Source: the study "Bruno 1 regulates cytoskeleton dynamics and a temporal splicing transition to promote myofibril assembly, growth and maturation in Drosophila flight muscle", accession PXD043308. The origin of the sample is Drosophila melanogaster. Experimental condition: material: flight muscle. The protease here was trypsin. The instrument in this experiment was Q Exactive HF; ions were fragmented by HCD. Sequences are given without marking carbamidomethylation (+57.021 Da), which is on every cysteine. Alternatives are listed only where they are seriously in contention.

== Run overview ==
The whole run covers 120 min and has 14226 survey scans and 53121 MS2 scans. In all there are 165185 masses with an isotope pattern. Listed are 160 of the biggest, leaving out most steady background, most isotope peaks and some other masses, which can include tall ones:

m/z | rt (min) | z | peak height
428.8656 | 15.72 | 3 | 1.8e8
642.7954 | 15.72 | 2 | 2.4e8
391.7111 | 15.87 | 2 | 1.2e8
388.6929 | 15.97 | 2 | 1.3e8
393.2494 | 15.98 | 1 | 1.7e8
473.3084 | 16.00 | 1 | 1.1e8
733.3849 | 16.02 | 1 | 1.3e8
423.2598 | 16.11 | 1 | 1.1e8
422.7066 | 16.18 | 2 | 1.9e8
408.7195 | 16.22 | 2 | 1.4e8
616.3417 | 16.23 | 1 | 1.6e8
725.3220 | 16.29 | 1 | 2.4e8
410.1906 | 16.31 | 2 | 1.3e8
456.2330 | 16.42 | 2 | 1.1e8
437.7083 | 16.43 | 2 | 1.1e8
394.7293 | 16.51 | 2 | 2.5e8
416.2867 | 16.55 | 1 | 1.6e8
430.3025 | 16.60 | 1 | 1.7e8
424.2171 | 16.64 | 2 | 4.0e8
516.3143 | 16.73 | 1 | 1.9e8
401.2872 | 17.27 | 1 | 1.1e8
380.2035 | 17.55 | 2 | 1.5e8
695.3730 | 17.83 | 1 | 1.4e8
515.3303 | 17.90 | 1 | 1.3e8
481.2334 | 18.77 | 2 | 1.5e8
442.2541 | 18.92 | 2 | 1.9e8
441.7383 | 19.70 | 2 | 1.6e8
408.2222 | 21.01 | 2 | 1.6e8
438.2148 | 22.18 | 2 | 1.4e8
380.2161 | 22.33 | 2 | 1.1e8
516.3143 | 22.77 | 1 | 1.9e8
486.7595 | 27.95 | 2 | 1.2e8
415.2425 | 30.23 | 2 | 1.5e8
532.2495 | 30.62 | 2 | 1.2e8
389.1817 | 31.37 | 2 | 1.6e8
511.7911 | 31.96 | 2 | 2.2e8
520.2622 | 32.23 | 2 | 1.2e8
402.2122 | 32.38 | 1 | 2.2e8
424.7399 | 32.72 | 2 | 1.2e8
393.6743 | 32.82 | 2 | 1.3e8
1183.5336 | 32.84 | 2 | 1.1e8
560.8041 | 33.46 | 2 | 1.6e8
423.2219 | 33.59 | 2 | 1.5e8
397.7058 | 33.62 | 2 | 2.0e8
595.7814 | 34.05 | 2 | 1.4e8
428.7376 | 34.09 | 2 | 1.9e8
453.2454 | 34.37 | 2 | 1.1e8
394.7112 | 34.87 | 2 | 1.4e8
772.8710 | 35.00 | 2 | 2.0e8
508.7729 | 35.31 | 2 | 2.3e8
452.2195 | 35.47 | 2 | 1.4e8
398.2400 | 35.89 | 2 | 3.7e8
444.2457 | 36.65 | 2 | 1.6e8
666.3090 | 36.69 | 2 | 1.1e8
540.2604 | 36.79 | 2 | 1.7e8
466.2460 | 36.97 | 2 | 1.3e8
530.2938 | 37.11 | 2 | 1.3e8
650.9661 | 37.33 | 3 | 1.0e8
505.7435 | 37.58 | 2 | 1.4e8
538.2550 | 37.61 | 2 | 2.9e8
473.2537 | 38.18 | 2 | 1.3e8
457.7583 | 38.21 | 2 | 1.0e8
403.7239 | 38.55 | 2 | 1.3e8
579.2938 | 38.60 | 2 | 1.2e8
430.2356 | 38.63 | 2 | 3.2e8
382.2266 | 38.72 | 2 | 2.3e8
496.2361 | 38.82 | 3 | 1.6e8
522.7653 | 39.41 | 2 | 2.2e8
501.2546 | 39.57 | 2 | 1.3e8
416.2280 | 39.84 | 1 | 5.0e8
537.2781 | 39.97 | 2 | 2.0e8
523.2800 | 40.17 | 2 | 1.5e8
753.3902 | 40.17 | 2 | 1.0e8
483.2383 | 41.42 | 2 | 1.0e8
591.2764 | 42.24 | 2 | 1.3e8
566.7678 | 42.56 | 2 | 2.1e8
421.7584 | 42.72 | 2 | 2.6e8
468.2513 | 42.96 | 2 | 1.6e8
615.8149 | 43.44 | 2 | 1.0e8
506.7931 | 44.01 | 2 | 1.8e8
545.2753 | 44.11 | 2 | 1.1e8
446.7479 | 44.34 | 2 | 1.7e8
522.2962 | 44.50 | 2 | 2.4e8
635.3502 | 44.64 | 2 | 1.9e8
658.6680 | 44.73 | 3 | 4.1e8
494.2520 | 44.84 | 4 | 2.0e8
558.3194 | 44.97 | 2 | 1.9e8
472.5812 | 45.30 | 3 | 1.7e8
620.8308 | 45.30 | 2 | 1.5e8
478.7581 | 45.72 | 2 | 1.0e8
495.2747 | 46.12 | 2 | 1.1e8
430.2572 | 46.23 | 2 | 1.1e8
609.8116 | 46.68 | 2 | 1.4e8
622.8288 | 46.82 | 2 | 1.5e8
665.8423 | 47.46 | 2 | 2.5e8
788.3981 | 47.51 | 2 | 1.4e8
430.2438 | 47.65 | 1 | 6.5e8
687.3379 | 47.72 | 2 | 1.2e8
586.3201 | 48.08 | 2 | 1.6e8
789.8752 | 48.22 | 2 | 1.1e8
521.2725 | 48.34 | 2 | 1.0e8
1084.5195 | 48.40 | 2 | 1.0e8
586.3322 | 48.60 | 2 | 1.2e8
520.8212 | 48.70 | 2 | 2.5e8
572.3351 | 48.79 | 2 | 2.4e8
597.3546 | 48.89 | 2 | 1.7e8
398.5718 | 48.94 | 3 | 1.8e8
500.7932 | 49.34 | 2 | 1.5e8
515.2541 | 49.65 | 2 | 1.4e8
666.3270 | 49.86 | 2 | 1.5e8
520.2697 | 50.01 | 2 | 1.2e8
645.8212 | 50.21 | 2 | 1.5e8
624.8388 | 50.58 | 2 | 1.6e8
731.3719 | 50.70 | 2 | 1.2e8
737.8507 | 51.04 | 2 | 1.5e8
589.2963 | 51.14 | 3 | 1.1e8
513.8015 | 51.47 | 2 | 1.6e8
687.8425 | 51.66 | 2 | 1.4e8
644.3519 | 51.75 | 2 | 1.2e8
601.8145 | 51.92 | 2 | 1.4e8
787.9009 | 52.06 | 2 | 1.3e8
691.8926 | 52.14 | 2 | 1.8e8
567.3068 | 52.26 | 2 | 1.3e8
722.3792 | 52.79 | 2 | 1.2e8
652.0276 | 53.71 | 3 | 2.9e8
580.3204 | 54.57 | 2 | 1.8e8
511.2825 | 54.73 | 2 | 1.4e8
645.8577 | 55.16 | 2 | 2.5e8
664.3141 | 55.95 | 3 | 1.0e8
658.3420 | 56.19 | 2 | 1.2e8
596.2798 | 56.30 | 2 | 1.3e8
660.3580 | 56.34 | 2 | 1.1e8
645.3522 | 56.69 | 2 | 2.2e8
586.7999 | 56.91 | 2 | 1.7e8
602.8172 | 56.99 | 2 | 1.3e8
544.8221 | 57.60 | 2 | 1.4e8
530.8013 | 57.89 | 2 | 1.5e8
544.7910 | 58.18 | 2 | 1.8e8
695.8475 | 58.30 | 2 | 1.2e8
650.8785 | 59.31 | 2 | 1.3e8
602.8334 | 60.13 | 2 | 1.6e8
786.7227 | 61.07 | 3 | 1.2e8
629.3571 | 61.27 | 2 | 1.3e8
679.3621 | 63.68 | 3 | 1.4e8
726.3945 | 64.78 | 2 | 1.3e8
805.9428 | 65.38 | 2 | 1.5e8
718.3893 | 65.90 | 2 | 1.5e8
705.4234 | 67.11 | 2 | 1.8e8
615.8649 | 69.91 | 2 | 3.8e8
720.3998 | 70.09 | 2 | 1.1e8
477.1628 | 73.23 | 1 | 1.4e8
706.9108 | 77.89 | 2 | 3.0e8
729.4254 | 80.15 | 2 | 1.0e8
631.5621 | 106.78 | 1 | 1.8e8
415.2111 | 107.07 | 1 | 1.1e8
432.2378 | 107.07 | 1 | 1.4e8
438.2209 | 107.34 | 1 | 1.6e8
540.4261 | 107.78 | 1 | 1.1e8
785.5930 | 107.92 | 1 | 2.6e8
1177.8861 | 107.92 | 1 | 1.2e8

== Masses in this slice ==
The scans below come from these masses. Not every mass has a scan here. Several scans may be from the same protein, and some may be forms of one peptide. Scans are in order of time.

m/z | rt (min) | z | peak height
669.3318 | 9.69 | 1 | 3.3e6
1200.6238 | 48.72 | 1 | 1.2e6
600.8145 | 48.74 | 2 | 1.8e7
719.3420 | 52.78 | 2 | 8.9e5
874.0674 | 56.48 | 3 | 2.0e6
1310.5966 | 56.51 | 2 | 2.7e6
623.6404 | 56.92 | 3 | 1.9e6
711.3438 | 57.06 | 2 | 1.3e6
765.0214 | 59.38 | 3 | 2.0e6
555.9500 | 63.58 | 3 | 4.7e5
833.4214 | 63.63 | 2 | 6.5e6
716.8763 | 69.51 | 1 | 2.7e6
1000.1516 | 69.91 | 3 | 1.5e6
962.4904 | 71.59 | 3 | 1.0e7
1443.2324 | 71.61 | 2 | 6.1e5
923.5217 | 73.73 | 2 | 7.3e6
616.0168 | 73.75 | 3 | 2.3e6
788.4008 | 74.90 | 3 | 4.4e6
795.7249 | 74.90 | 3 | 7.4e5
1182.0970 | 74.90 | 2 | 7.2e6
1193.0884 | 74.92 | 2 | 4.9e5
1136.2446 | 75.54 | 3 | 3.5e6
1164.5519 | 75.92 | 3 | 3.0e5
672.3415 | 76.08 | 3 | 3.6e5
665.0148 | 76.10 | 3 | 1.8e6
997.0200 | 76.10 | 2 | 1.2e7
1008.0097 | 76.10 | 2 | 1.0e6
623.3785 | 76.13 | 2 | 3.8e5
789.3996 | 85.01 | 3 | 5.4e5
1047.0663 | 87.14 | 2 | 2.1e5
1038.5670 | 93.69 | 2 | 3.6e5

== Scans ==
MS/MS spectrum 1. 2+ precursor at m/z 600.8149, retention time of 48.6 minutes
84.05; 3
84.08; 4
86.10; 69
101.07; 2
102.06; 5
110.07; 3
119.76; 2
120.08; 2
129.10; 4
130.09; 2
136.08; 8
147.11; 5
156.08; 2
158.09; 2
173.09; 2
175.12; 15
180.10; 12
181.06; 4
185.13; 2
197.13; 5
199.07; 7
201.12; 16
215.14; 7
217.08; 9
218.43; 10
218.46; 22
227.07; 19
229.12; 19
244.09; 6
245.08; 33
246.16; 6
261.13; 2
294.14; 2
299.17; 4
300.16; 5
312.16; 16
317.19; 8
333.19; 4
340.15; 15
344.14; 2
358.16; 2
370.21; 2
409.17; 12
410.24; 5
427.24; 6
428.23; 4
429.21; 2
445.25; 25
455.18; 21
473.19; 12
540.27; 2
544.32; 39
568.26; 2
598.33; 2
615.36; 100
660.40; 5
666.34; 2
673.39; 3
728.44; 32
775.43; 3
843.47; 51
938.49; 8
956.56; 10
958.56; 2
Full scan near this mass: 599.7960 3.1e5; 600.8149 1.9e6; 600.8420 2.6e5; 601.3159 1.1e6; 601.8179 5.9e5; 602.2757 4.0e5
Putative IDs:
- EDIDIAVQAAR | 0.99
Peak assignments:
| m/z | ion |
|---|---|
| 175.12 | y1 |
| 246.16 | y2 |
| 317.19 | y3 |
| 445.25 | y4 |
| 544.32 | y5 |
| 615.36 | y6 |
| 728.44 | y7 |
| 843.47 | y8 |
| 956.56 | y9 |
| 245.08 | b2 |
| 358.16 | b3 |
| 473.19 | b4 |
| 158.09 | y1-NH3 |
| 427.24 | y4-H2O |
| 428.23 | y4-NH3 |
| 598.33 | y6-NH3 |
| 227.07 | b2-H2O |
| 340.15 | b3-H2O |
| 455.18 | b4-H2O |
| 568.26 | b5-H2O |
| 102.06 | a1 |
| 217.08 | a2 |
| 185.13 | internal IA |
| 201.12 | internal DI-CO |
| 229.12 | internal DI |
| 299.17 | internal AVQ |
| 300.16 | internal DIA |
| 344.14 | internal DID |
| 370.21 | internal AVQA |
| 84.05 | immonium E-H2O |
| 86.10 | immonium L/I |
| 101.07 | immonium Q |

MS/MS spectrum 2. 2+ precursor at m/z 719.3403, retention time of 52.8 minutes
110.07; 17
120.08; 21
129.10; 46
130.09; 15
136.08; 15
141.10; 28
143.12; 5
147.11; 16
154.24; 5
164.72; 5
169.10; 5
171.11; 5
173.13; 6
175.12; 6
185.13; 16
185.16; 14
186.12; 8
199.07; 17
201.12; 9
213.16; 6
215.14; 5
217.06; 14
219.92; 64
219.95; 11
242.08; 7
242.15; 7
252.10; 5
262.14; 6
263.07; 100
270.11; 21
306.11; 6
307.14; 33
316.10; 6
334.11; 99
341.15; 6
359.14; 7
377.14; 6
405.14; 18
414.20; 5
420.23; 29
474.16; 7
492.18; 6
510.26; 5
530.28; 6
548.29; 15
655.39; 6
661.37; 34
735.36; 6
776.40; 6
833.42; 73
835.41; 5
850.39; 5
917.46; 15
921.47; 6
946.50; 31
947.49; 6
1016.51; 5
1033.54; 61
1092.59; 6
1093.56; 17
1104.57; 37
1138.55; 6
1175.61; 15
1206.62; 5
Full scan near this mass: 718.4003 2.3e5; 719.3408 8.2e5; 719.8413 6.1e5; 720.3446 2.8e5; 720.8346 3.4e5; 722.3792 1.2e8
Putative IDs:
- M(ox)DAASIGDLQLCK | 0.99
Peak assignments:
| m/z | ion |
|---|---|
| 147.11 | y1 |
| 307.14 | y2 |
| 420.23 | y3 |
| 548.29 | y4 |
| 661.37 | y5 |
| 776.40 | y6 |
| 833.42 | y7 |
| 946.50 | y8 |
| 1033.54 | y9 |
| 1104.57 | y10 |
| 1175.61 | y11 |
| 263.07 | b2 |
| 334.11 | b3 |
| 405.14 | b4 |
| 492.18 | b5 |
| 129.10 | y1-H2O |
| 130.09 | y1-NH3 |
| 530.28 | y4-H2O |
| 1016.51 | y9-NH3 |
| 199.07 | b2-CH4SO |
| 270.11 | b3-CH4SO |
| 316.10 | b3-H2O |
| 341.15 | b4-CH4SO |
| 474.16 | b5-H2O |
| 306.11 | a3 |
| 143.12 | internal IG-CO |
| 171.11 | internal IG |
| 173.13 | internal SI-CO |
| 201.12 | internal SI |
| 242.15 | internal LQ |
| 414.20 | internal GDLQ |

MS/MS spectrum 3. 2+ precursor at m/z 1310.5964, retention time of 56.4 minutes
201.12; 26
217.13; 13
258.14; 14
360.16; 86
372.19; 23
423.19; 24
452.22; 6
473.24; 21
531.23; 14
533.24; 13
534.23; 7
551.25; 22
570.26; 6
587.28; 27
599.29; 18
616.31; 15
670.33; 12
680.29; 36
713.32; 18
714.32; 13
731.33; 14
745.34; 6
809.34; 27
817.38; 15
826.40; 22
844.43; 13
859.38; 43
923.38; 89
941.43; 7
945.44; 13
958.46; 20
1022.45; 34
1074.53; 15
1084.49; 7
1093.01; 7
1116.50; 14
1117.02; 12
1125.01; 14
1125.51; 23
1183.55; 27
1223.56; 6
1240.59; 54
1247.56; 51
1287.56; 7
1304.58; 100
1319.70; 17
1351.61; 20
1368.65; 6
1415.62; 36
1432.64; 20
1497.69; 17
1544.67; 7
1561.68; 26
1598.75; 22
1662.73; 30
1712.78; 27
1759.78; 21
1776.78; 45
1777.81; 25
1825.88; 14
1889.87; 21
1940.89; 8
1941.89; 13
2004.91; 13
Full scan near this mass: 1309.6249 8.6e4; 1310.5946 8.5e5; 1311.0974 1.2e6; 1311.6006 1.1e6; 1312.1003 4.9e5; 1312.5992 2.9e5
Putative IDs:
- TVGNPFDLNTEQGPQVNEEQM(ox)EK | 0.99
Peak assignments:
| m/z | ion |
|---|---|
| 423.19 | y3 |
| 551.25 | y4 |
| 680.29 | y5 |
| 809.34 | y6 |
| 923.38 | y7 |
| 1022.45 | y8 |
| 1247.56 | y10 |
| 1304.58 | y11 |
| 1432.64 | y12 |
| 1561.68 | y13 |
| 1662.73 | y14 |
| 1776.78 | y15 |
| 1889.87 | y16 |
| 945.44 | y16²⁺ |
| 2004.91 | y17 |
| 1125.01 | y19²⁺ |
| 201.12 | b2 |
| 258.14 | b3 |
| 372.19 | b4 |
| 616.31 | b6 |
| 731.33 | b7 |
| 844.43 | b8 |
| 958.46 | b9 |
| 1598.75 | b15 |
| 1940.89 | b18 |
| 533.24 | y4-H2O |
| 534.23 | y4-NH3 |
| 745.34 | y6-CH4SO |
| 859.38 | y7-CH4SO |
| 1287.56 | y11-NH3 |
| 1368.65 | y12-CH4SO |
| 1415.62 | y12-NH3 |
| 1497.69 | y13-CH4SO |
| 1544.67 | y13-NH3 |
| 1712.78 | y15-CH4SO |
| 1759.78 | y15-NH3 |
| 1093.01 | y19-CH4SO²⁺ |
| 1116.50 | y19-NH3²⁺ |
| 452.22 | b5-NH3 |
| 599.29 | b6-NH3 |
| 713.32 | b7-H2O |
| 714.32 | b7-NH3 |
| 826.40 | b8-H2O |
| 941.43 | b9-NH3 |
| 360.16 | internal PFD |
| 473.24 | internal PFDL |
| 587.28 | internal PFDLN |
| 1125.51 | y19²⁺+i |
| 1941.89 | b18+i |

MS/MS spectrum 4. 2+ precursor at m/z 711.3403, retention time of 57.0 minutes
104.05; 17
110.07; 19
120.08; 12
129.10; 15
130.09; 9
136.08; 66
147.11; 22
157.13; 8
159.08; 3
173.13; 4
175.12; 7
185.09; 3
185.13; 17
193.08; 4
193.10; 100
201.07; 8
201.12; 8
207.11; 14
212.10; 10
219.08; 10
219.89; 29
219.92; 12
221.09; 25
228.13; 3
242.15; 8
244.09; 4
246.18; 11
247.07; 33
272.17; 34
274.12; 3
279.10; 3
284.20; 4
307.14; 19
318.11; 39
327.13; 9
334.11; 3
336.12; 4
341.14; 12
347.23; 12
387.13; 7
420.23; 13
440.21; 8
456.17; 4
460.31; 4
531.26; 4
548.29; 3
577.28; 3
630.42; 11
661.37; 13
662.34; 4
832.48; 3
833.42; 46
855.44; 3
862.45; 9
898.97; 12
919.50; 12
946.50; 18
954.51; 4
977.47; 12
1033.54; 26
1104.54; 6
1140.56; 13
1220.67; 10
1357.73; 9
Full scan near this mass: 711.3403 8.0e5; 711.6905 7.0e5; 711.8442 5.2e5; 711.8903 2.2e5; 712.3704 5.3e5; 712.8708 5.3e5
Against scan 2, this peptide measures about 16.00 Da lighter. Shared peaks include that scan's y1, y2, y3, y4, y5, y7, y8 and y9. Shifted by that mass: that scan's b2 to 247.07, b3 to 318.11.
Putative IDs:
- MDAASIGDLQLCK | 0.99
Peak assignments:
| m/z | ion |
|---|---|
| 147.11 | y1 |
| 307.14 | y2 |
| 420.23 | y3 |
| 548.29 | y4 |
| 661.37 | y5 |
| 833.42 | y7 |
| 946.50 | y8 |
| 1033.54 | y9 |
| 247.07 | b2 |
| 318.11 | b3 |
| 129.10 | y1-H2O |
| 130.09 | y1-NH3 |
| 531.26 | y4-NH3 |
| 219.08 | a2 |
| 104.05 | immonium M |

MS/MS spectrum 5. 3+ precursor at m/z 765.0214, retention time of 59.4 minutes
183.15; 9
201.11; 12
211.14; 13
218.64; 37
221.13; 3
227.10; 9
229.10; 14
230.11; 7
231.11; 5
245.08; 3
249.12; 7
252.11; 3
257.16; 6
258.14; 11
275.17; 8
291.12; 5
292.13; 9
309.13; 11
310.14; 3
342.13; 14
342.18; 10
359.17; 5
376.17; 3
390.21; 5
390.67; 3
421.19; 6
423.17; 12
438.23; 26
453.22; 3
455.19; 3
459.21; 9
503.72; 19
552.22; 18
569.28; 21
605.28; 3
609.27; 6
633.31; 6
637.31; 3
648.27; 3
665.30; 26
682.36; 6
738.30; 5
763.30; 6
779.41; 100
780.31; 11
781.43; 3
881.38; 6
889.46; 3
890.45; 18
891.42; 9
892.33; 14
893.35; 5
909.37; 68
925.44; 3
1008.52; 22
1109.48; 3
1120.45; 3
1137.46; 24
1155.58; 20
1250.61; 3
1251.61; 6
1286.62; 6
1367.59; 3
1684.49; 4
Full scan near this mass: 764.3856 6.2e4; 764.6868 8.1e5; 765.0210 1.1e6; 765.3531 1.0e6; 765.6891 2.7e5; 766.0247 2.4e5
Putative IDs: no peptide assigned

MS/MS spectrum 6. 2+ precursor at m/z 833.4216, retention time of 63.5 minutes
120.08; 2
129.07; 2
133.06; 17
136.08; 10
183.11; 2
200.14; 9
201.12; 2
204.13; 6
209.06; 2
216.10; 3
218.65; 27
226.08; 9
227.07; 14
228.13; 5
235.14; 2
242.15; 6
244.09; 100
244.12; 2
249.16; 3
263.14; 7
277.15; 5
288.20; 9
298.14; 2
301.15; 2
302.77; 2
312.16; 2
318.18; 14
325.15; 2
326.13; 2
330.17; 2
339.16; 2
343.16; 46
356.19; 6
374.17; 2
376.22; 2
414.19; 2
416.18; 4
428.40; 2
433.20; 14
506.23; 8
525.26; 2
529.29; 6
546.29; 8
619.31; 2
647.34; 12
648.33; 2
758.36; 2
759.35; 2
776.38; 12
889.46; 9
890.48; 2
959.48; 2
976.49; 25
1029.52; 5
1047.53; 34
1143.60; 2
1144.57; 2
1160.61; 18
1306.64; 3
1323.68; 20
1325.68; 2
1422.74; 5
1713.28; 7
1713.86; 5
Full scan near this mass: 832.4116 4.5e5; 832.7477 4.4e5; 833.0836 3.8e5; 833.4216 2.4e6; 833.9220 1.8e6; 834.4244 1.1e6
Putative IDs:
- DQVYLASLETLDNGK | 0.99
Peak assignments:
| m/z | ion |
|---|---|
| 204.13 | y2 |
| 318.18 | y3 |
| 433.20 | y4 |
| 546.29 | y5 |
| 647.34 | y6 |
| 776.38 | y7 |
| 889.46 | y8 |
| 976.49 | y9 |
| 1047.53 | y10 |
| 1160.61 | y11 |
| 1323.68 | y12 |
| 1422.74 | y13 |
| 244.09 | b2 |
| 343.16 | b3 |
| 506.23 | b4 |
| 619.31 | b5 |
| 890.48 | b8 |
| 301.15 | y3-NH3 |
| 416.18 | y4-NH3 |
| 758.36 | y7-H2O |
| 759.35 | y7-NH3 |
| 959.48 | y9-NH3 |
| 1029.52 | y10-H2O |
| 1143.60 | y11-NH3 |
| 1306.64 | y12-NH3 |
| 226.08 | b2-H2O |
| 227.07 | b2-NH3 |
| 325.15 | b3-H2O |
| 326.13 | b3-NH3 |
| 216.10 | a2 |
| 183.11 | internal SL-H2O |
| 200.14 | internal QV-CO |
| 201.12 | internal SL |
| 228.13 | internal QV |
| 235.14 | internal VY-CO |
| 249.16 | internal YL-CO |
| 263.14 | internal VY |
| 277.15 | internal YL |
| 312.16 | internal SLE-H2O |
| 330.17 | internal SLE |
| 376.22 | internal VYL |
| 136.08 | immonium Y |

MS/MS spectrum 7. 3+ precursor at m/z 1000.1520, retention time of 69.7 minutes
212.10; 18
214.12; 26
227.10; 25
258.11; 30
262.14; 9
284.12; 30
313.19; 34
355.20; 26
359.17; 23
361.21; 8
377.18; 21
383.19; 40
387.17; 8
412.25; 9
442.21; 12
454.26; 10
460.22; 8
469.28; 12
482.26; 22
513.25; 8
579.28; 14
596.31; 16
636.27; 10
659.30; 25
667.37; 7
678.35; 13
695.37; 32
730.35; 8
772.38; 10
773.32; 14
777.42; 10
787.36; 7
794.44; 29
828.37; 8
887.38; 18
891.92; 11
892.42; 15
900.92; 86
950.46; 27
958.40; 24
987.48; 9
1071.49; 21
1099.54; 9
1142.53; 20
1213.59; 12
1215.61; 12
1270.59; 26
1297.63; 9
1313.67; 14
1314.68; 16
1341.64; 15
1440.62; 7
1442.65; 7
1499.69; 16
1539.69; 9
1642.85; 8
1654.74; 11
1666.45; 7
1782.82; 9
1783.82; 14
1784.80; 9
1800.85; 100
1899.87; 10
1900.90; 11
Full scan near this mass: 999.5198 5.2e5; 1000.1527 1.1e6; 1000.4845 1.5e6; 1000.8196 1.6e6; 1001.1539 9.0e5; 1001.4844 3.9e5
Putative IDs:
- EAGFPEGVVNVVPGFGTAGAALANHCDVDK | 0.99
Peak assignments:
| m/z | ion |
|---|---|
| 262.14 | y2 |
| 361.21 | y3 |
| 636.27 | y5 |
| 773.32 | y6 |
| 387.17 | y6²⁺ |
| 887.38 | y7 |
| 958.40 | y8 |
| 1071.49 | y9 |
| 1142.53 | y10 |
| 1270.59 | y12 |
| 1341.64 | y13 |
| 1442.65 | y14 |
| 1499.69 | y15 |
| 1800.85 | y18 |
| 900.92 | y18²⁺ |
| 1899.87 | y19 |
| 950.46 | y19²⁺ |
| 1297.63 | y26²⁺ |
| 258.11 | b3 |
| 787.36 | b8 |
| 1099.54 | b11 |
| 1782.82 | y18-H2O |
| 1783.82 | y18-NH3 |
| 891.92 | y18-H2O²⁺ |
| 892.42 | y18-NH3²⁺ |
| 214.12 | internal VN |
| 227.10 | internal PE |
| 284.12 | internal PEG |
| 313.19 | internal VVN |
| 359.17 | internal PGFG |
| 377.18 | internal FGTA |
| 383.19 | internal PEGV |
| 412.25 | internal VVNV |
| 460.22 | internal PGFGT |
| 482.26 | internal PEGVV |
| 596.31 | internal PEGVVN |

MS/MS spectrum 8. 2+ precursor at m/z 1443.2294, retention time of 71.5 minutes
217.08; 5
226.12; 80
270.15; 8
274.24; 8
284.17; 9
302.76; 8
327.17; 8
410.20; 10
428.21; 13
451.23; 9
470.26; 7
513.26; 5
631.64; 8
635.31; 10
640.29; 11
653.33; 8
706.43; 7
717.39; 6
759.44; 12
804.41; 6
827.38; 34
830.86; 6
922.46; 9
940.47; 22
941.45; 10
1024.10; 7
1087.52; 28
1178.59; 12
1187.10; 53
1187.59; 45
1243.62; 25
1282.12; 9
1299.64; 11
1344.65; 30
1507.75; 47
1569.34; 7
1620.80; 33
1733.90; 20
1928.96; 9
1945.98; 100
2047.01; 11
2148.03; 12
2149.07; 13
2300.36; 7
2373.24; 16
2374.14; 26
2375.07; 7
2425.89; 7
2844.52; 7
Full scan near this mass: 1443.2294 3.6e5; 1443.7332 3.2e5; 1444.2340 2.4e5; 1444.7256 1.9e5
Putative IDs:
- SSLPQPQTTPDILYTGVFINNEWHK | 0.99
Peak assignments:
| m/z | ion |
|---|---|
| 284.17 | y2 |
| 470.26 | y3 |
| 827.38 | y6 |
| 1087.52 | y8 |
| 1243.62 | y10 |
| 1344.65 | y11 |
| 1507.75 | y12 |
| 1620.80 | y13 |
| 1733.90 | y14 |
| 2047.01 | y17 |
| 1187.10 | y20²⁺ |
| 1299.64 | y22²⁺ |
| 513.26 | b5 |
| 940.47 | b9 |
| 1945.98 | b18 |
| 1178.59 | y20-NH3²⁺ |
| 270.15 | b3-H2O |
| 922.46 | b9-H2O |
| 1928.96 | b18-NH3 |
| 226.12 | internal PQ |
| 327.17 | internal PQT |
| 428.21 | internal PQTT |
| 451.23 | internal PQPQ |
| 640.29 | internal PQTTPD |

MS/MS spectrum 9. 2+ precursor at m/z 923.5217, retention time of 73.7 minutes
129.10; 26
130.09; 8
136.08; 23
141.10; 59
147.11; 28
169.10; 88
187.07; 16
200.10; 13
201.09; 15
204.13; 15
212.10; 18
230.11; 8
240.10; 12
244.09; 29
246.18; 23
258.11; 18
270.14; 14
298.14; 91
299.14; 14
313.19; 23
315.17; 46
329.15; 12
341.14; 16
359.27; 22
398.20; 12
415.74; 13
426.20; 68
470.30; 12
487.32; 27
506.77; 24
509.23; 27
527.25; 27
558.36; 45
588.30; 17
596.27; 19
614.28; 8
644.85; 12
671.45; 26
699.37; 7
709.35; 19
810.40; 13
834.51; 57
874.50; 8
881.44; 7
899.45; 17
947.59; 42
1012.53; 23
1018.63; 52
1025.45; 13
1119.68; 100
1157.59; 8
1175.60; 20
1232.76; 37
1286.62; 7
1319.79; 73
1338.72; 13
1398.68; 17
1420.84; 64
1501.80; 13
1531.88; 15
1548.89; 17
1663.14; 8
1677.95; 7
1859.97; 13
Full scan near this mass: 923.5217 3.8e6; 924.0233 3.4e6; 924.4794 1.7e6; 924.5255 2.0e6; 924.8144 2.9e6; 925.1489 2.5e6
Putative IDs:
- PAEQTSLTALYIAQLVK | 0.99
Peak assignments:
| m/z | ion |
|---|---|
| 147.11 | y1 |
| 246.18 | y2 |
| 359.27 | y3 |
| 487.32 | y4 |
| 558.36 | y5 |
| 671.45 | y6 |
| 834.51 | y7 |
| 947.59 | y8 |
| 1018.63 | y9 |
| 1119.68 | y10 |
| 1232.76 | y11 |
| 1319.79 | y12 |
| 1420.84 | y13 |
| 1548.89 | y14 |
| 1677.95 | y15 |
| 169.10 | b2 |
| 298.14 | b3 |
| 426.20 | b4 |
| 527.25 | b5 |
| 614.28 | b6 |
| 899.45 | b9 |
| 1012.53 | b10 |
| 1175.60 | b11 |
| 129.10 | y1-H2O |
| 130.09 | y1-NH3 |
| 470.30 | y4-NH3 |
| 1531.88 | y14-NH3 |
| 509.23 | b5-H2O |
| 596.27 | b6-H2O |
| 709.35 | b7-H2O |
| 810.40 | b8-H2O |
| 881.44 | b9-H2O |
| 1157.59 | b11-H2O |
| 141.10 | a2 |
| 270.14 | a3 |
| 398.20 | a4 |
| 200.10 | internal AQ |
| 201.09 | internal AE |
| 212.10 | internal QT-H2O |
| 230.11 | internal QT |
| 240.10 | internal EQ-H2O |
| 258.11 | internal EQ |
| 329.15 | internal AEQ |
| 136.08 | immonium Y |

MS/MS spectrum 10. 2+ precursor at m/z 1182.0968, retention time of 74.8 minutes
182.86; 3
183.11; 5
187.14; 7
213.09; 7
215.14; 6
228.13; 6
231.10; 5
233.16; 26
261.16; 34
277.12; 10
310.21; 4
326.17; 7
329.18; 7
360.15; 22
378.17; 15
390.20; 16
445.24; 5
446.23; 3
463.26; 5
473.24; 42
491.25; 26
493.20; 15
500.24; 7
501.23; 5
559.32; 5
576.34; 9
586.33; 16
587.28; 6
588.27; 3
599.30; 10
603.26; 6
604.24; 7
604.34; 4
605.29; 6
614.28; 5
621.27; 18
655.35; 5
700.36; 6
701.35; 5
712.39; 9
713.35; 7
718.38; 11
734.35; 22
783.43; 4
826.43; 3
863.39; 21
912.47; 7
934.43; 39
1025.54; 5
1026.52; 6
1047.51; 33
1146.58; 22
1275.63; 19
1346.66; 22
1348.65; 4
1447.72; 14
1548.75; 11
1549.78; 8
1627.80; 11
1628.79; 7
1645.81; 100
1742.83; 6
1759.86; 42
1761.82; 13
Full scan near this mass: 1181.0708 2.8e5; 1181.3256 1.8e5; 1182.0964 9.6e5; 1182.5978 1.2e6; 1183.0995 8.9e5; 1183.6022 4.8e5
Putative IDs:
- IFETINPTTAEVIAEIQCADK | 0.99
Peak assignments:
| m/z | ion |
|---|---|
| 493.20 | y4 |
| 621.27 | y5 |
| 734.35 | y6 |
| 863.39 | y7 |
| 934.43 | y8 |
| 1047.51 | y9 |
| 1146.58 | y10 |
| 1275.63 | y11 |
| 1346.66 | y12 |
| 1447.72 | y13 |
| 1548.75 | y14 |
| 1645.81 | y15 |
| 1759.86 | y16 |
| 261.16 | b2 |
| 390.20 | b3 |
| 491.25 | b4 |
| 604.34 | b5 |
| 718.38 | b6 |
| 603.26 | y5-H2O |
| 604.24 | y5-NH3 |
| 1627.80 | y15-H2O |
| 1628.79 | y15-NH3 |
| 1742.83 | y16-NH3 |
| 473.24 | b4-H2O |
| 586.33 | b5-H2O |
| 700.36 | b6-H2O |
| 701.35 | b6-NH3 |
| 233.16 | a2 |
| 463.26 | a4 |
| 576.34 | a5 |
| 187.14 | internal TI-CO |
| 213.09 | internal ET-H2O |
| 215.14 | internal TI |
| 228.13 | internal IN |
| 231.10 | internal ET |
| 277.12 | internal FE |
| 329.18 | internal TIN |
| 360.15 | internal FET-H2O |
| 378.17 | internal FET |
| 500.24 | internal PTTAE |
| 599.30 | internal PTTAEV |

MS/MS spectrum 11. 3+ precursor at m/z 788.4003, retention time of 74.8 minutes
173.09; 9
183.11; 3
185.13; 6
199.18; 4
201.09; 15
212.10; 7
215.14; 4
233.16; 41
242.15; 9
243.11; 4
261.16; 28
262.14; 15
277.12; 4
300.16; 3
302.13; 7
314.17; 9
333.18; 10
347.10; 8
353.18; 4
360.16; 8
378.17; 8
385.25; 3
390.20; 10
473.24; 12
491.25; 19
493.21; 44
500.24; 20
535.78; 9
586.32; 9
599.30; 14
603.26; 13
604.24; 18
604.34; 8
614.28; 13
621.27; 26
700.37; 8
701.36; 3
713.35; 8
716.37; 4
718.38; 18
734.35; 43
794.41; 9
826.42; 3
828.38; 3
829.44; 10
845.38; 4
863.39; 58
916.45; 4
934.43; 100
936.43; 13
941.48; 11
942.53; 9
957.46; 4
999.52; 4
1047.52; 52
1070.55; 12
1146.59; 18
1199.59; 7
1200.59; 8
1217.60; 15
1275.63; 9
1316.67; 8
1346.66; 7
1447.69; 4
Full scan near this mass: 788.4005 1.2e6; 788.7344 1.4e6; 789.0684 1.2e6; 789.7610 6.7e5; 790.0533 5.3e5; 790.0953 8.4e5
Same neutral mass as scan 10, in a different charge state and at about the same time. Shared peaks include scan 10's y6, y7, y8, y9, y10, y11, y12 and y13.
Putative IDs:
- IFETINPTTAEVIAEIQCADK | 0.99
Peak assignments:
| m/z | ion |
|---|---|
| 262.14 | y2 |
| 333.18 | y3 |
| 493.21 | y4 |
| 621.27 | y5 |
| 734.35 | y6 |
| 863.39 | y7 |
| 934.43 | y8 |
| 1047.52 | y9 |
| 1146.59 | y10 |
| 1275.63 | y11 |
| 1346.66 | y12 |
| 1447.69 | y13 |
| 261.16 | b2 |
| 390.20 | b3 |
| 491.25 | b4 |
| 604.34 | b5 |
| 718.38 | b6 |
| 1217.60 | b11 |
| 1316.67 | b12 |
| 603.26 | y5-H2O |
| 604.24 | y5-NH3 |
| 302.13 | y5-H2O²⁺ |
| 845.38 | y7-H2O |
| 473.24 | b4-H2O |
| 586.32 | b5-H2O |
| 700.37 | b6-H2O |
| 701.36 | b6-NH3 |
| 999.52 | b9-H2O |
| 1070.55 | b10-H2O |
| 1199.59 | b11-H2O |
| 1200.59 | b11-NH3 |
| 233.16 | a2 |
| 173.09 | internal TA |
| 185.13 | internal IA |
| 201.09 | internal AE |
| 212.10 | internal NP |
| 215.14 | internal TI |
| 242.15 | internal IQ |
| 277.12 | internal FE |
| 300.16 | internal PTT |
| 314.17 | internal IAE |
| 347.10 | internal CAD |
| 360.16 | internal FET-H2O |
| 378.17 | internal FET |
| 500.24 | internal PTTAE |
| 599.30 | internal PTTAEV |

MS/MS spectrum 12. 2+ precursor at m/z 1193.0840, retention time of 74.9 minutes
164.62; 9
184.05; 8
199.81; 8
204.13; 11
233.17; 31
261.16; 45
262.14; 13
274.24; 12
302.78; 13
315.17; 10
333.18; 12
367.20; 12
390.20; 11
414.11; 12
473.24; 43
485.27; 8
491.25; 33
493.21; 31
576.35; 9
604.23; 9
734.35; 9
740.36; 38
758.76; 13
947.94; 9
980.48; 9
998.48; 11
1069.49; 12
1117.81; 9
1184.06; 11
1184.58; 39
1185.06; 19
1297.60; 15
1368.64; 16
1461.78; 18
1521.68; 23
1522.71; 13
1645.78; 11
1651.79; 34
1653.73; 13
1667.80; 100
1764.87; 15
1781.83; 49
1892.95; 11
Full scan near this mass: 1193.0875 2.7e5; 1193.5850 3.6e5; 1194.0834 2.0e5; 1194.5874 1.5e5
Against scan 11, this peptide measures about 21.97 Da heavier. The peaks in common include that scan's b2, b3, b4, y2, y3, y4 and y6. Shifted by that mass: that scan's y9 to 1069.49, y11 to 1297.60, y12 to 1368.64.
Putative IDs:
- IFETINPTTAEVIAEIQCADK + a sodium ion in place of a proton (+21.982 Da) (site open) | 0.90
Peak assignments:
| m/z | ion |
|---|---|
| 262.14 | y2 |
| 333.18 | y3 |
| 493.21 | y4 |
| 734.35 | y6 |
| 1069.49 | y9 |
| 1297.60 | y11 |
| 1368.64 | y12 |
| 1667.80 | y15 |
| 1781.83 | y16 |
| 998.48 | y18²⁺ |
| 261.16 | b2 |
| 390.20 | b3 |
| 491.25 | b4 |
| 1651.79 | b15 |
| 1892.95 | b17 |
| 315.17 | y3-H2O |
| 604.23 | y5-NH3 |
| 473.24 | b4-H2O |
| 233.17 | a2 |
| 1184.06 | p-H2O²⁺ |
| 1184.58 | p-NH3²⁺ |

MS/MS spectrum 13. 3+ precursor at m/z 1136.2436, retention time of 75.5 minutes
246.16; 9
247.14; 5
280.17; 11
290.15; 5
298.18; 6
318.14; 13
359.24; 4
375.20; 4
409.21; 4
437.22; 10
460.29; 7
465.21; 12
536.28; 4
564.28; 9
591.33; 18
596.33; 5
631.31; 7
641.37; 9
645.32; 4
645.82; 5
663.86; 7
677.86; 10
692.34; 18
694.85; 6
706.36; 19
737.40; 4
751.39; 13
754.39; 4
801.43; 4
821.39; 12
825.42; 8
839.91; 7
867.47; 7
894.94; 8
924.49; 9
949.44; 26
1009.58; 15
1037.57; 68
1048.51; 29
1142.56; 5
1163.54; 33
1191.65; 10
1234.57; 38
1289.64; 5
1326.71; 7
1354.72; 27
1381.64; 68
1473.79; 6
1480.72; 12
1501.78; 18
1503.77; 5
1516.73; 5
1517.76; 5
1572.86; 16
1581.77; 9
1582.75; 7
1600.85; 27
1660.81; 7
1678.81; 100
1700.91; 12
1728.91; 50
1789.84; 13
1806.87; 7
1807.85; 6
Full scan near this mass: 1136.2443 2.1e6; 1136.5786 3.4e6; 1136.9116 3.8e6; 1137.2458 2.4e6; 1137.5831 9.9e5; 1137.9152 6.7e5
Putative IDs:
- LVAGGSRPEGLPGYFVQPTVFADVQDDMTIAR | 0.99
Peak assignments:
| m/z | ion |
|---|---|
| 246.16 | y2 |
| 359.24 | y3 |
| 460.29 | y4 |
| 591.33 | y5 |
| 706.36 | y6 |
| 821.39 | y7 |
| 949.44 | y8 |
| 1048.51 | y9 |
| 1163.54 | y10 |
| 1234.57 | y11 |
| 1381.64 | y12 |
| 1480.72 | y13 |
| 1581.77 | y14 |
| 1678.81 | y15 |
| 839.91 | y15²⁺ |
| 1806.87 | y16 |
| 641.37 | b7 |
| 867.47 | b9 |
| 924.49 | b10 |
| 1037.57 | b11 |
| 1191.65 | b13 |
| 596.33 | b13²⁺ |
| 1354.72 | b14 |
| 677.86 | b14²⁺ |
| 1501.78 | b15 |
| 751.39 | b15²⁺ |
| 1600.85 | b16 |
| 1728.91 | b17 |
| 1660.81 | y15-H2O |
| 1789.84 | y16-NH3 |
| 894.94 | y16-H2O²⁺ |
| 1009.58 | a11 |
| 1473.79 | a15 |
| 1572.86 | a16 |
| 1700.91 | a17 |
| 247.14 | internal FV |
| 280.17 | internal PTV-H2O |
| 298.18 | internal PTV |
| 318.14 | internal PGY |
| 375.20 | internal FVQ |
| 465.21 | internal PGYF |
| 564.28 | internal PGYFV |
| 631.31 | internal PTVFAD |
| 692.34 | internal PGYFVQ |

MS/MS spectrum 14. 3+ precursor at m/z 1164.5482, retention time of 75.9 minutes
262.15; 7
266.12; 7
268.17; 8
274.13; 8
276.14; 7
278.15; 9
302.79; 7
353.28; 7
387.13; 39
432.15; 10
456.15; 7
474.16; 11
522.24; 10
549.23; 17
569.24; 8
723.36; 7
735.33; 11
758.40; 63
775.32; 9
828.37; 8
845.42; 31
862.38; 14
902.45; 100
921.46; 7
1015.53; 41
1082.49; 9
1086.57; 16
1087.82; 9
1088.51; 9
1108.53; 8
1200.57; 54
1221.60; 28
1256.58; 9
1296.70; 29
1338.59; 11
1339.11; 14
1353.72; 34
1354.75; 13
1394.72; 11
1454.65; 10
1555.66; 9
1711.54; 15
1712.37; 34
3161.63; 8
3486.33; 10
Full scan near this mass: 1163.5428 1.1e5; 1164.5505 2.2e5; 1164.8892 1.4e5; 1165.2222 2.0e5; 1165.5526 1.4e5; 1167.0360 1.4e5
Putative IDs:
- YGGGDVPEPLSNYM(ox)DAQYYGPIAIGSPPQNFR picked at isotope +2 | 0.85
Peak assignments:
| m/z | ion |
|---|---|
| 758.40 | y6 |
| 845.42 | y7 |
| 902.45 | y8 |
| 1015.53 | y9 |
| 1086.57 | y10 |
| 1296.70 | y12 |
| 1353.72 | y13 |
| 549.23 | b6 |
| 775.32 | b8 |
| 1200.57 | y21-H2O²⁺ |
| 432.15 | b5-H2O |
| 268.17 | internal GPI |

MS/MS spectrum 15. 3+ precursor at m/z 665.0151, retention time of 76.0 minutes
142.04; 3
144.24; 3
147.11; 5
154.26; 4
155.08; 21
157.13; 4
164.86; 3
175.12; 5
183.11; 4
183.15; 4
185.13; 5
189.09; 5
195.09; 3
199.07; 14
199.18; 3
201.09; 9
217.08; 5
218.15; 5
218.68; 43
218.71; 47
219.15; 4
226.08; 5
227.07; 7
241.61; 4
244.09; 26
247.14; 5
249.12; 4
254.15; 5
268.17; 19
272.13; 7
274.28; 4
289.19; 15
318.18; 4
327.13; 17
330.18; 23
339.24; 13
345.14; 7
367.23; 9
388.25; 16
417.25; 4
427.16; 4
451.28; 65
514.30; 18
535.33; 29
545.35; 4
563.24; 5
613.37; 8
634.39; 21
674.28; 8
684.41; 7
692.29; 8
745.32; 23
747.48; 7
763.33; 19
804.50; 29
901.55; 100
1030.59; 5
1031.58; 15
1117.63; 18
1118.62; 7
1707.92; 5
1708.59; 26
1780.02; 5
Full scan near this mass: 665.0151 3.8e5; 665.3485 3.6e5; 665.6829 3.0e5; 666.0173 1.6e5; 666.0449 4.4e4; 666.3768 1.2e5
Putative IDs:
- DQTFAEALSEPGLVFVAAK | 0.99
Peak assignments:
| m/z | ion |
|---|---|
| 147.11 | y1 |
| 218.15 | y2 |
| 289.19 | y3 |
| 388.25 | y4 |
| 535.33 | y5 |
| 268.17 | y5²⁺ |
| 634.39 | y6 |
| 747.48 | y7 |
| 804.50 | y8 |
| 901.55 | y9 |
| 451.28 | y9²⁺ |
| 1030.59 | y10 |
| 1117.63 | y11 |
| 244.09 | b2 |
| 345.14 | b3 |
| 563.24 | b5 |
| 692.29 | b6 |
| 763.33 | b7 |
| 226.08 | b2-H2O |
| 227.07 | b2-NH3 |
| 327.13 | b3-H2O |
| 674.28 | b6-H2O |
| 745.32 | b7-H2O |
| 155.08 | internal PG |
| 157.13 | internal AL-CO |
| 185.13 | internal AL |
| 189.09 | internal SE-CO |
| 199.07 | internal SE-H2O |
| 201.09 | internal AE |
| 217.08 | internal SE |
| 219.15 | internal VF-CO |
| 247.14 | internal VF |
| 249.12 | internal TF |
| 272.13 | internal AEA |
| 367.23 | internal PGLV |
| 417.25 | internal GLVF |
| 514.30 | internal PGLVF |
| 613.37 | internal PGLVFV |

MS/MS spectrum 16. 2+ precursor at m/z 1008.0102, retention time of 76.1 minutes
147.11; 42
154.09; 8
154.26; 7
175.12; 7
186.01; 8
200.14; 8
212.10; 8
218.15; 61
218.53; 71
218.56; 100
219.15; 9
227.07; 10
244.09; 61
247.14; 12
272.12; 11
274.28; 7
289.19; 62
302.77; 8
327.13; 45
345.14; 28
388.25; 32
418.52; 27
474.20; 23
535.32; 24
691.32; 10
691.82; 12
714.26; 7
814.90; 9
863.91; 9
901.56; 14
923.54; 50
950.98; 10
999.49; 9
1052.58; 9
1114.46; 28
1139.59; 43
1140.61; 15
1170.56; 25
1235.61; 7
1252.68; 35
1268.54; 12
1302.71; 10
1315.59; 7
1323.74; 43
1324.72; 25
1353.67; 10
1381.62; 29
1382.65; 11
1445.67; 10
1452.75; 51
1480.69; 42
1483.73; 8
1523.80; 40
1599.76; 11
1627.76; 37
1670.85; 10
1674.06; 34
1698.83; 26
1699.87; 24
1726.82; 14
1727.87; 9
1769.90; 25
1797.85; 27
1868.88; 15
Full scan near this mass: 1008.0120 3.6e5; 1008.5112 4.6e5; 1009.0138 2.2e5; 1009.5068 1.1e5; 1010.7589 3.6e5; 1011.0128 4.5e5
Against scan 15, this peptide measures about 21.98 Da heavier. The peaks in common include scan 15's b2, b3, y1, y2, y3, y4, y5 and y9. Moved by the same mass: that scan's y10 to 1052.58, y11 to 1139.59.
Putative IDs:
- DQTFAEALSEPGLVFVAAK and a sodium ion in place of a proton (+21.982 Da), position not fixed by the fragments | 0.90
Peak assignments:
| m/z | ion |
|---|---|
| 147.11 | y1 |
| 218.15 | y2 |
| 289.19 | y3 |
| 388.25 | y4 |
| 535.32 | y5 |
| 901.56 | y9 |
| 1052.58 | y10 |
| 1139.59 | y11 |
| 1252.68 | y12 |
| 1323.74 | y13 |
| 1452.75 | y14 |
| 1523.80 | y15 |
| 1670.85 | y16 |
| 244.09 | b2 |
| 345.14 | b3 |
| 1114.46 | b10 |
| 1268.54 | b12 |
| 1381.62 | b13 |
| 1480.69 | b14 |
| 1627.76 | b15 |
| 1726.82 | b16 |
| 1797.85 | b17 |
| 1868.88 | b18 |
| 200.14 | y2-H2O |
| 227.07 | b2-NH3 |
| 327.13 | b3-H2O |
| 474.20 | b4-H2O |
| 1599.76 | a15 |
| 1698.83 | a16 |
| 999.49 | p-NH3²⁺ |
| 219.15 | internal VF-CO |
| 247.14 | internal VF |
| 272.12 | internal AEA |

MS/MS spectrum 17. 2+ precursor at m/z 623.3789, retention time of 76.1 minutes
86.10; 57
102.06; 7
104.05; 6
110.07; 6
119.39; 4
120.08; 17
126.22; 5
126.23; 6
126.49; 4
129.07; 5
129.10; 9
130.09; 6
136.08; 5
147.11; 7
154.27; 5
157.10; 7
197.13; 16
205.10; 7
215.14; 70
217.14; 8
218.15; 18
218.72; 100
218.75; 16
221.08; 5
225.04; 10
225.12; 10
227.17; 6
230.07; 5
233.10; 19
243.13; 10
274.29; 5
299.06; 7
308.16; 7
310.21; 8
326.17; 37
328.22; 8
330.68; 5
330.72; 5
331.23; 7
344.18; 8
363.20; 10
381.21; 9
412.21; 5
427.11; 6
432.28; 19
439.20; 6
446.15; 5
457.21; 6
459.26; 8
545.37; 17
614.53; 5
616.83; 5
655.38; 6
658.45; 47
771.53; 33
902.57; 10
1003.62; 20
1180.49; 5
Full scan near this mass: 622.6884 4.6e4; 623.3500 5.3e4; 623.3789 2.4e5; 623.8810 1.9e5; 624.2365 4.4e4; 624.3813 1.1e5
Putative IDs:
- ELTMILLTLAK | 0.99
Peak assignments:
| m/z | ion |
|---|---|
| 147.11 | y1 |
| 218.15 | y2 |
| 331.23 | y3 |
| 432.28 | y4 |
| 545.37 | y5 |
| 658.45 | y6 |
| 771.53 | y7 |
| 902.57 | y8 |
| 1003.62 | y9 |
| 243.13 | b2 |
| 344.18 | b3 |
| 129.10 | y1-H2O |
| 130.09 | y1-NH3 |
| 225.12 | b2-H2O |
| 326.17 | b3-H2O |
| 457.21 | b4-H2O |
| 102.06 | a1 |
| 215.14 | a2 |
| 205.10 | internal TM-CO |
| 227.17 | internal IL |
| 233.10 | internal TM |
| 310.21 | internal LLT-H2O |
| 328.22 | internal LLT |
| 459.26 | internal LTMI |
| 86.10 | immonium L/I |
| 104.05 | immonium M |

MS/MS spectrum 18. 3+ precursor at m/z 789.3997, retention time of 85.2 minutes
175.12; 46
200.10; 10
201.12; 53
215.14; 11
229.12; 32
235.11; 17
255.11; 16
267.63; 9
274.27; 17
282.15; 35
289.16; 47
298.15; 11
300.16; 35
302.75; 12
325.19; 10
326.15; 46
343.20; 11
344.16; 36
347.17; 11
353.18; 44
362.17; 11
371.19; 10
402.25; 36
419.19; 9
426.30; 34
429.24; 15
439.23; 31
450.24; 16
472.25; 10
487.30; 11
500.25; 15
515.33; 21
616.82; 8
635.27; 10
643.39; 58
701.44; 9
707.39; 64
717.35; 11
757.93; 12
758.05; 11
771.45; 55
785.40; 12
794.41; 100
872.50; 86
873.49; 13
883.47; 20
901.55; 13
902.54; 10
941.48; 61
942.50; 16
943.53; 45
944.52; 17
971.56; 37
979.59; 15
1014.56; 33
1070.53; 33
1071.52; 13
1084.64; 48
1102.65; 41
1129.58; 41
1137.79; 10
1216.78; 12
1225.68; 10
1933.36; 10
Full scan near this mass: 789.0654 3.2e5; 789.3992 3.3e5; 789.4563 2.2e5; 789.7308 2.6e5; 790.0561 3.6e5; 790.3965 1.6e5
Putative IDs: not identified

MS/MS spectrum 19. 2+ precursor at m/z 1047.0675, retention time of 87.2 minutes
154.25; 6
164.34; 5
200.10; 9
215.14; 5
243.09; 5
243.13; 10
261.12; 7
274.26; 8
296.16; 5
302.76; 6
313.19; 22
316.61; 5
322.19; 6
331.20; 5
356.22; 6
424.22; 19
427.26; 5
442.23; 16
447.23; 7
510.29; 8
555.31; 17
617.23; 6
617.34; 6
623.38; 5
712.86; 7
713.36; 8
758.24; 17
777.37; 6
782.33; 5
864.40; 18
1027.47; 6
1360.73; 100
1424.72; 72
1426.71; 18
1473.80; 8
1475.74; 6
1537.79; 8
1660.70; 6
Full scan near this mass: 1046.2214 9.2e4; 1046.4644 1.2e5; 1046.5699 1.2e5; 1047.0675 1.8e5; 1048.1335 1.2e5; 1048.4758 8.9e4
Putative IDs:
- ELAQLLPM(ox)EENFLLLFR picked at isotope +1 | 0.85
Peak assignments:
| m/z | ion |
|---|---|
| 322.19 | y2 |
| 1424.72 | y11 |
| 712.86 | y11²⁺ |
| 1537.79 | y12 |
| 243.13 | b2 |
| 442.23 | b4 |
| 555.31 | b5 |
| 1360.73 | y11-CH4SO |
| 1473.80 | y12-CH4SO |
| 296.16 | b3-H2O |
| 424.22 | b4-H2O |
| 215.14 | a2 |
| 313.19 | internal LAQ |
| 713.36 | y11²⁺+i |

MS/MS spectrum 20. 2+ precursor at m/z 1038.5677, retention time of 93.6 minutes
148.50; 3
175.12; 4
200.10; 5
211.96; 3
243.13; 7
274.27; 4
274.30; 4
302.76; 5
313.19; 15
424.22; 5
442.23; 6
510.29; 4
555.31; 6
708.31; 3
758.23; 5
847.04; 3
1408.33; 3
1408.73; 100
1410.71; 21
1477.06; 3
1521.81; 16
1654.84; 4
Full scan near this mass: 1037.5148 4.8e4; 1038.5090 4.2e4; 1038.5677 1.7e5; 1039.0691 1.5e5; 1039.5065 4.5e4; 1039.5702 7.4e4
Putative IDs:
- ELAQLLPMEENFLLLFR | 0.90
Peak assignments:
| m/z | ion |
|---|---|
| 175.12 | y1 |
| 1408.73 | y11 |
| 1521.81 | y12 |
| 243.13 | b2 |
| 442.23 | b4 |
| 555.31 | b5 |
| 424.22 | b4-H2O |
| 200.10 | internal AQ |
| 313.19 | internal LAQ |

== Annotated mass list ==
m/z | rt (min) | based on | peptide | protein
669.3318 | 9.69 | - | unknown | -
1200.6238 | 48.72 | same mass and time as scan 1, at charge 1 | EDIDIAVQAAR | aldehyde dehydrogenase (NAD(+)) (Q4QPQ0)
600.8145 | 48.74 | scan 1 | EDIDIAVQAAR | aldehyde dehydrogenase (NAD(+)) (Q4QPQ0)
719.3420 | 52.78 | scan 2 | M(ox)DAASIGDLQLCK | cathD
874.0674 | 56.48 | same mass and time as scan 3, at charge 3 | TVGNPFDLNTEQGPQVNEEQM(ox)EK | aldehyde dehydrogenase (NAD(+)) (Q4QPQ0)
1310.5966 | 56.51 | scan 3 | TVGNPFDLNTEQGPQVNEEQM(ox)EK | aldehyde dehydrogenase (NAD(+)) (Q4QPQ0)
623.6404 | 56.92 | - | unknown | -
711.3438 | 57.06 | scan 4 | MDAASIGDLQLCK | cathD
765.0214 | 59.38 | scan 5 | unknown | -
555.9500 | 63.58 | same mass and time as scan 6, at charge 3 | DQVYLASLETLDNGK | aldehyde dehydrogenase (NAD(+)) (Q4QPQ0)
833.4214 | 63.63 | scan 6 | DQVYLASLETLDNGK | aldehyde dehydrogenase (NAD(+)) (Q4QPQ0)
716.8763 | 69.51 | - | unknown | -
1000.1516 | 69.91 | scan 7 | EAGFPEGVVNVVPGFGTAGAALANHCDVDK | aldehyde dehydrogenase (NAD(+)) (Q4QPQ0)
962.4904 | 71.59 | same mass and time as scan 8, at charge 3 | SSLPQPQTTPDILYTGVFINNEWHK | aldehyde dehydrogenase (NAD(+)) (Q4QPQ0)
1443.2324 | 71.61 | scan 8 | SSLPQPQTTPDILYTGVFINNEWHK | aldehyde dehydrogenase (NAD(+)) (Q4QPQ0)
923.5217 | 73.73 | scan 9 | PAEQTSLTALYIAQLVK | aldehyde dehydrogenase (NAD(+)) (Q4QPQ0)
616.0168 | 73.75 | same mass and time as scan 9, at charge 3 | PAEQTSLTALYIAQLVK | aldehyde dehydrogenase (NAD(+)) (Q4QPQ0)
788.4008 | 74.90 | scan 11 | IFETINPTTAEVIAEIQCADK | aldehyde dehydrogenase (NAD(+)) (Q4QPQ0)
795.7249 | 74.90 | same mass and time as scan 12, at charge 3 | IFETINPTTAEVIAEIQCADK + a sodium ion in place of a proton (+21.982 Da) (site open) | aldehyde dehydrogenase (NAD(+)) (Q4QPQ0)
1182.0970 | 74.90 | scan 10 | IFETINPTTAEVIAEIQCADK | aldehyde dehydrogenase (NAD(+)) (Q4QPQ0)
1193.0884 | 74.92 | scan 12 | IFETINPTTAEVIAEIQCADK with a sodium ion in place of a proton (+21.982 Da); the site is not settled | aldehyde dehydrogenase (NAD(+)) (Q4QPQ0)
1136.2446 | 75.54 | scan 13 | LVAGGSRPEGLPGYFVQPTVFADVQDDMTIAR | aldehyde dehydrogenase (NAD(+)) (Q4QPQ0)
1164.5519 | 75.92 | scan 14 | YGGGDVPEPLSNYM(ox)DAQYYGPIAIGSPPQNFR picked at isotope +2 | cathD
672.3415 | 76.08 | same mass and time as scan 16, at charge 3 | DQTFAEALSEPGLVFVAAK + a sodium ion in place of a proton (+21.982 Da) (site open) | cathD
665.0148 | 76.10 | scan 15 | DQTFAEALSEPGLVFVAAK | cathD
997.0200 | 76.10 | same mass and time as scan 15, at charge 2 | DQTFAEALSEPGLVFVAAK | cathD
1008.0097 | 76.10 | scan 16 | DQTFAEALSEPGLVFVAAK with a sodium ion in place of a proton (+21.982 Da); the site is not settled | cathD
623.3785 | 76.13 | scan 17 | ELTMILLTLAK | Cbp53E
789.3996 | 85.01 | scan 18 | unknown | -
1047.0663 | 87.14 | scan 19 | ELAQLLPM(ox)EENFLLLFR picked at isotope +1 | Cbp53E
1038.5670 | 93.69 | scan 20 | ELAQLLPMEENFLLLFR | Cbp53E

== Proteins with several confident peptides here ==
- Scans 1, 3, 6, 7, 8, 9, 10, 11, 12 and 13: 8 peptides of aldehyde dehydrogenase (NAD(+)) (Q4QPQ0). These scans cover residues 69-93, 99-130, 161-175, 256-302, 392-414 and 429-460 of its 563 residues.
- Scans 2, 4, 14, 15 and 16: 3 peptides of Cathepsin D (cathD, Q7K485). These scans cover residues 56-87, 159-177 and 257-269 of its 392 residues.
- Scans 17, 19 and 20: 2 peptides of Calbindin-32 (Cbp53E, P41044). These scans cover residues 109-125 and 293-303 of its 310 residues.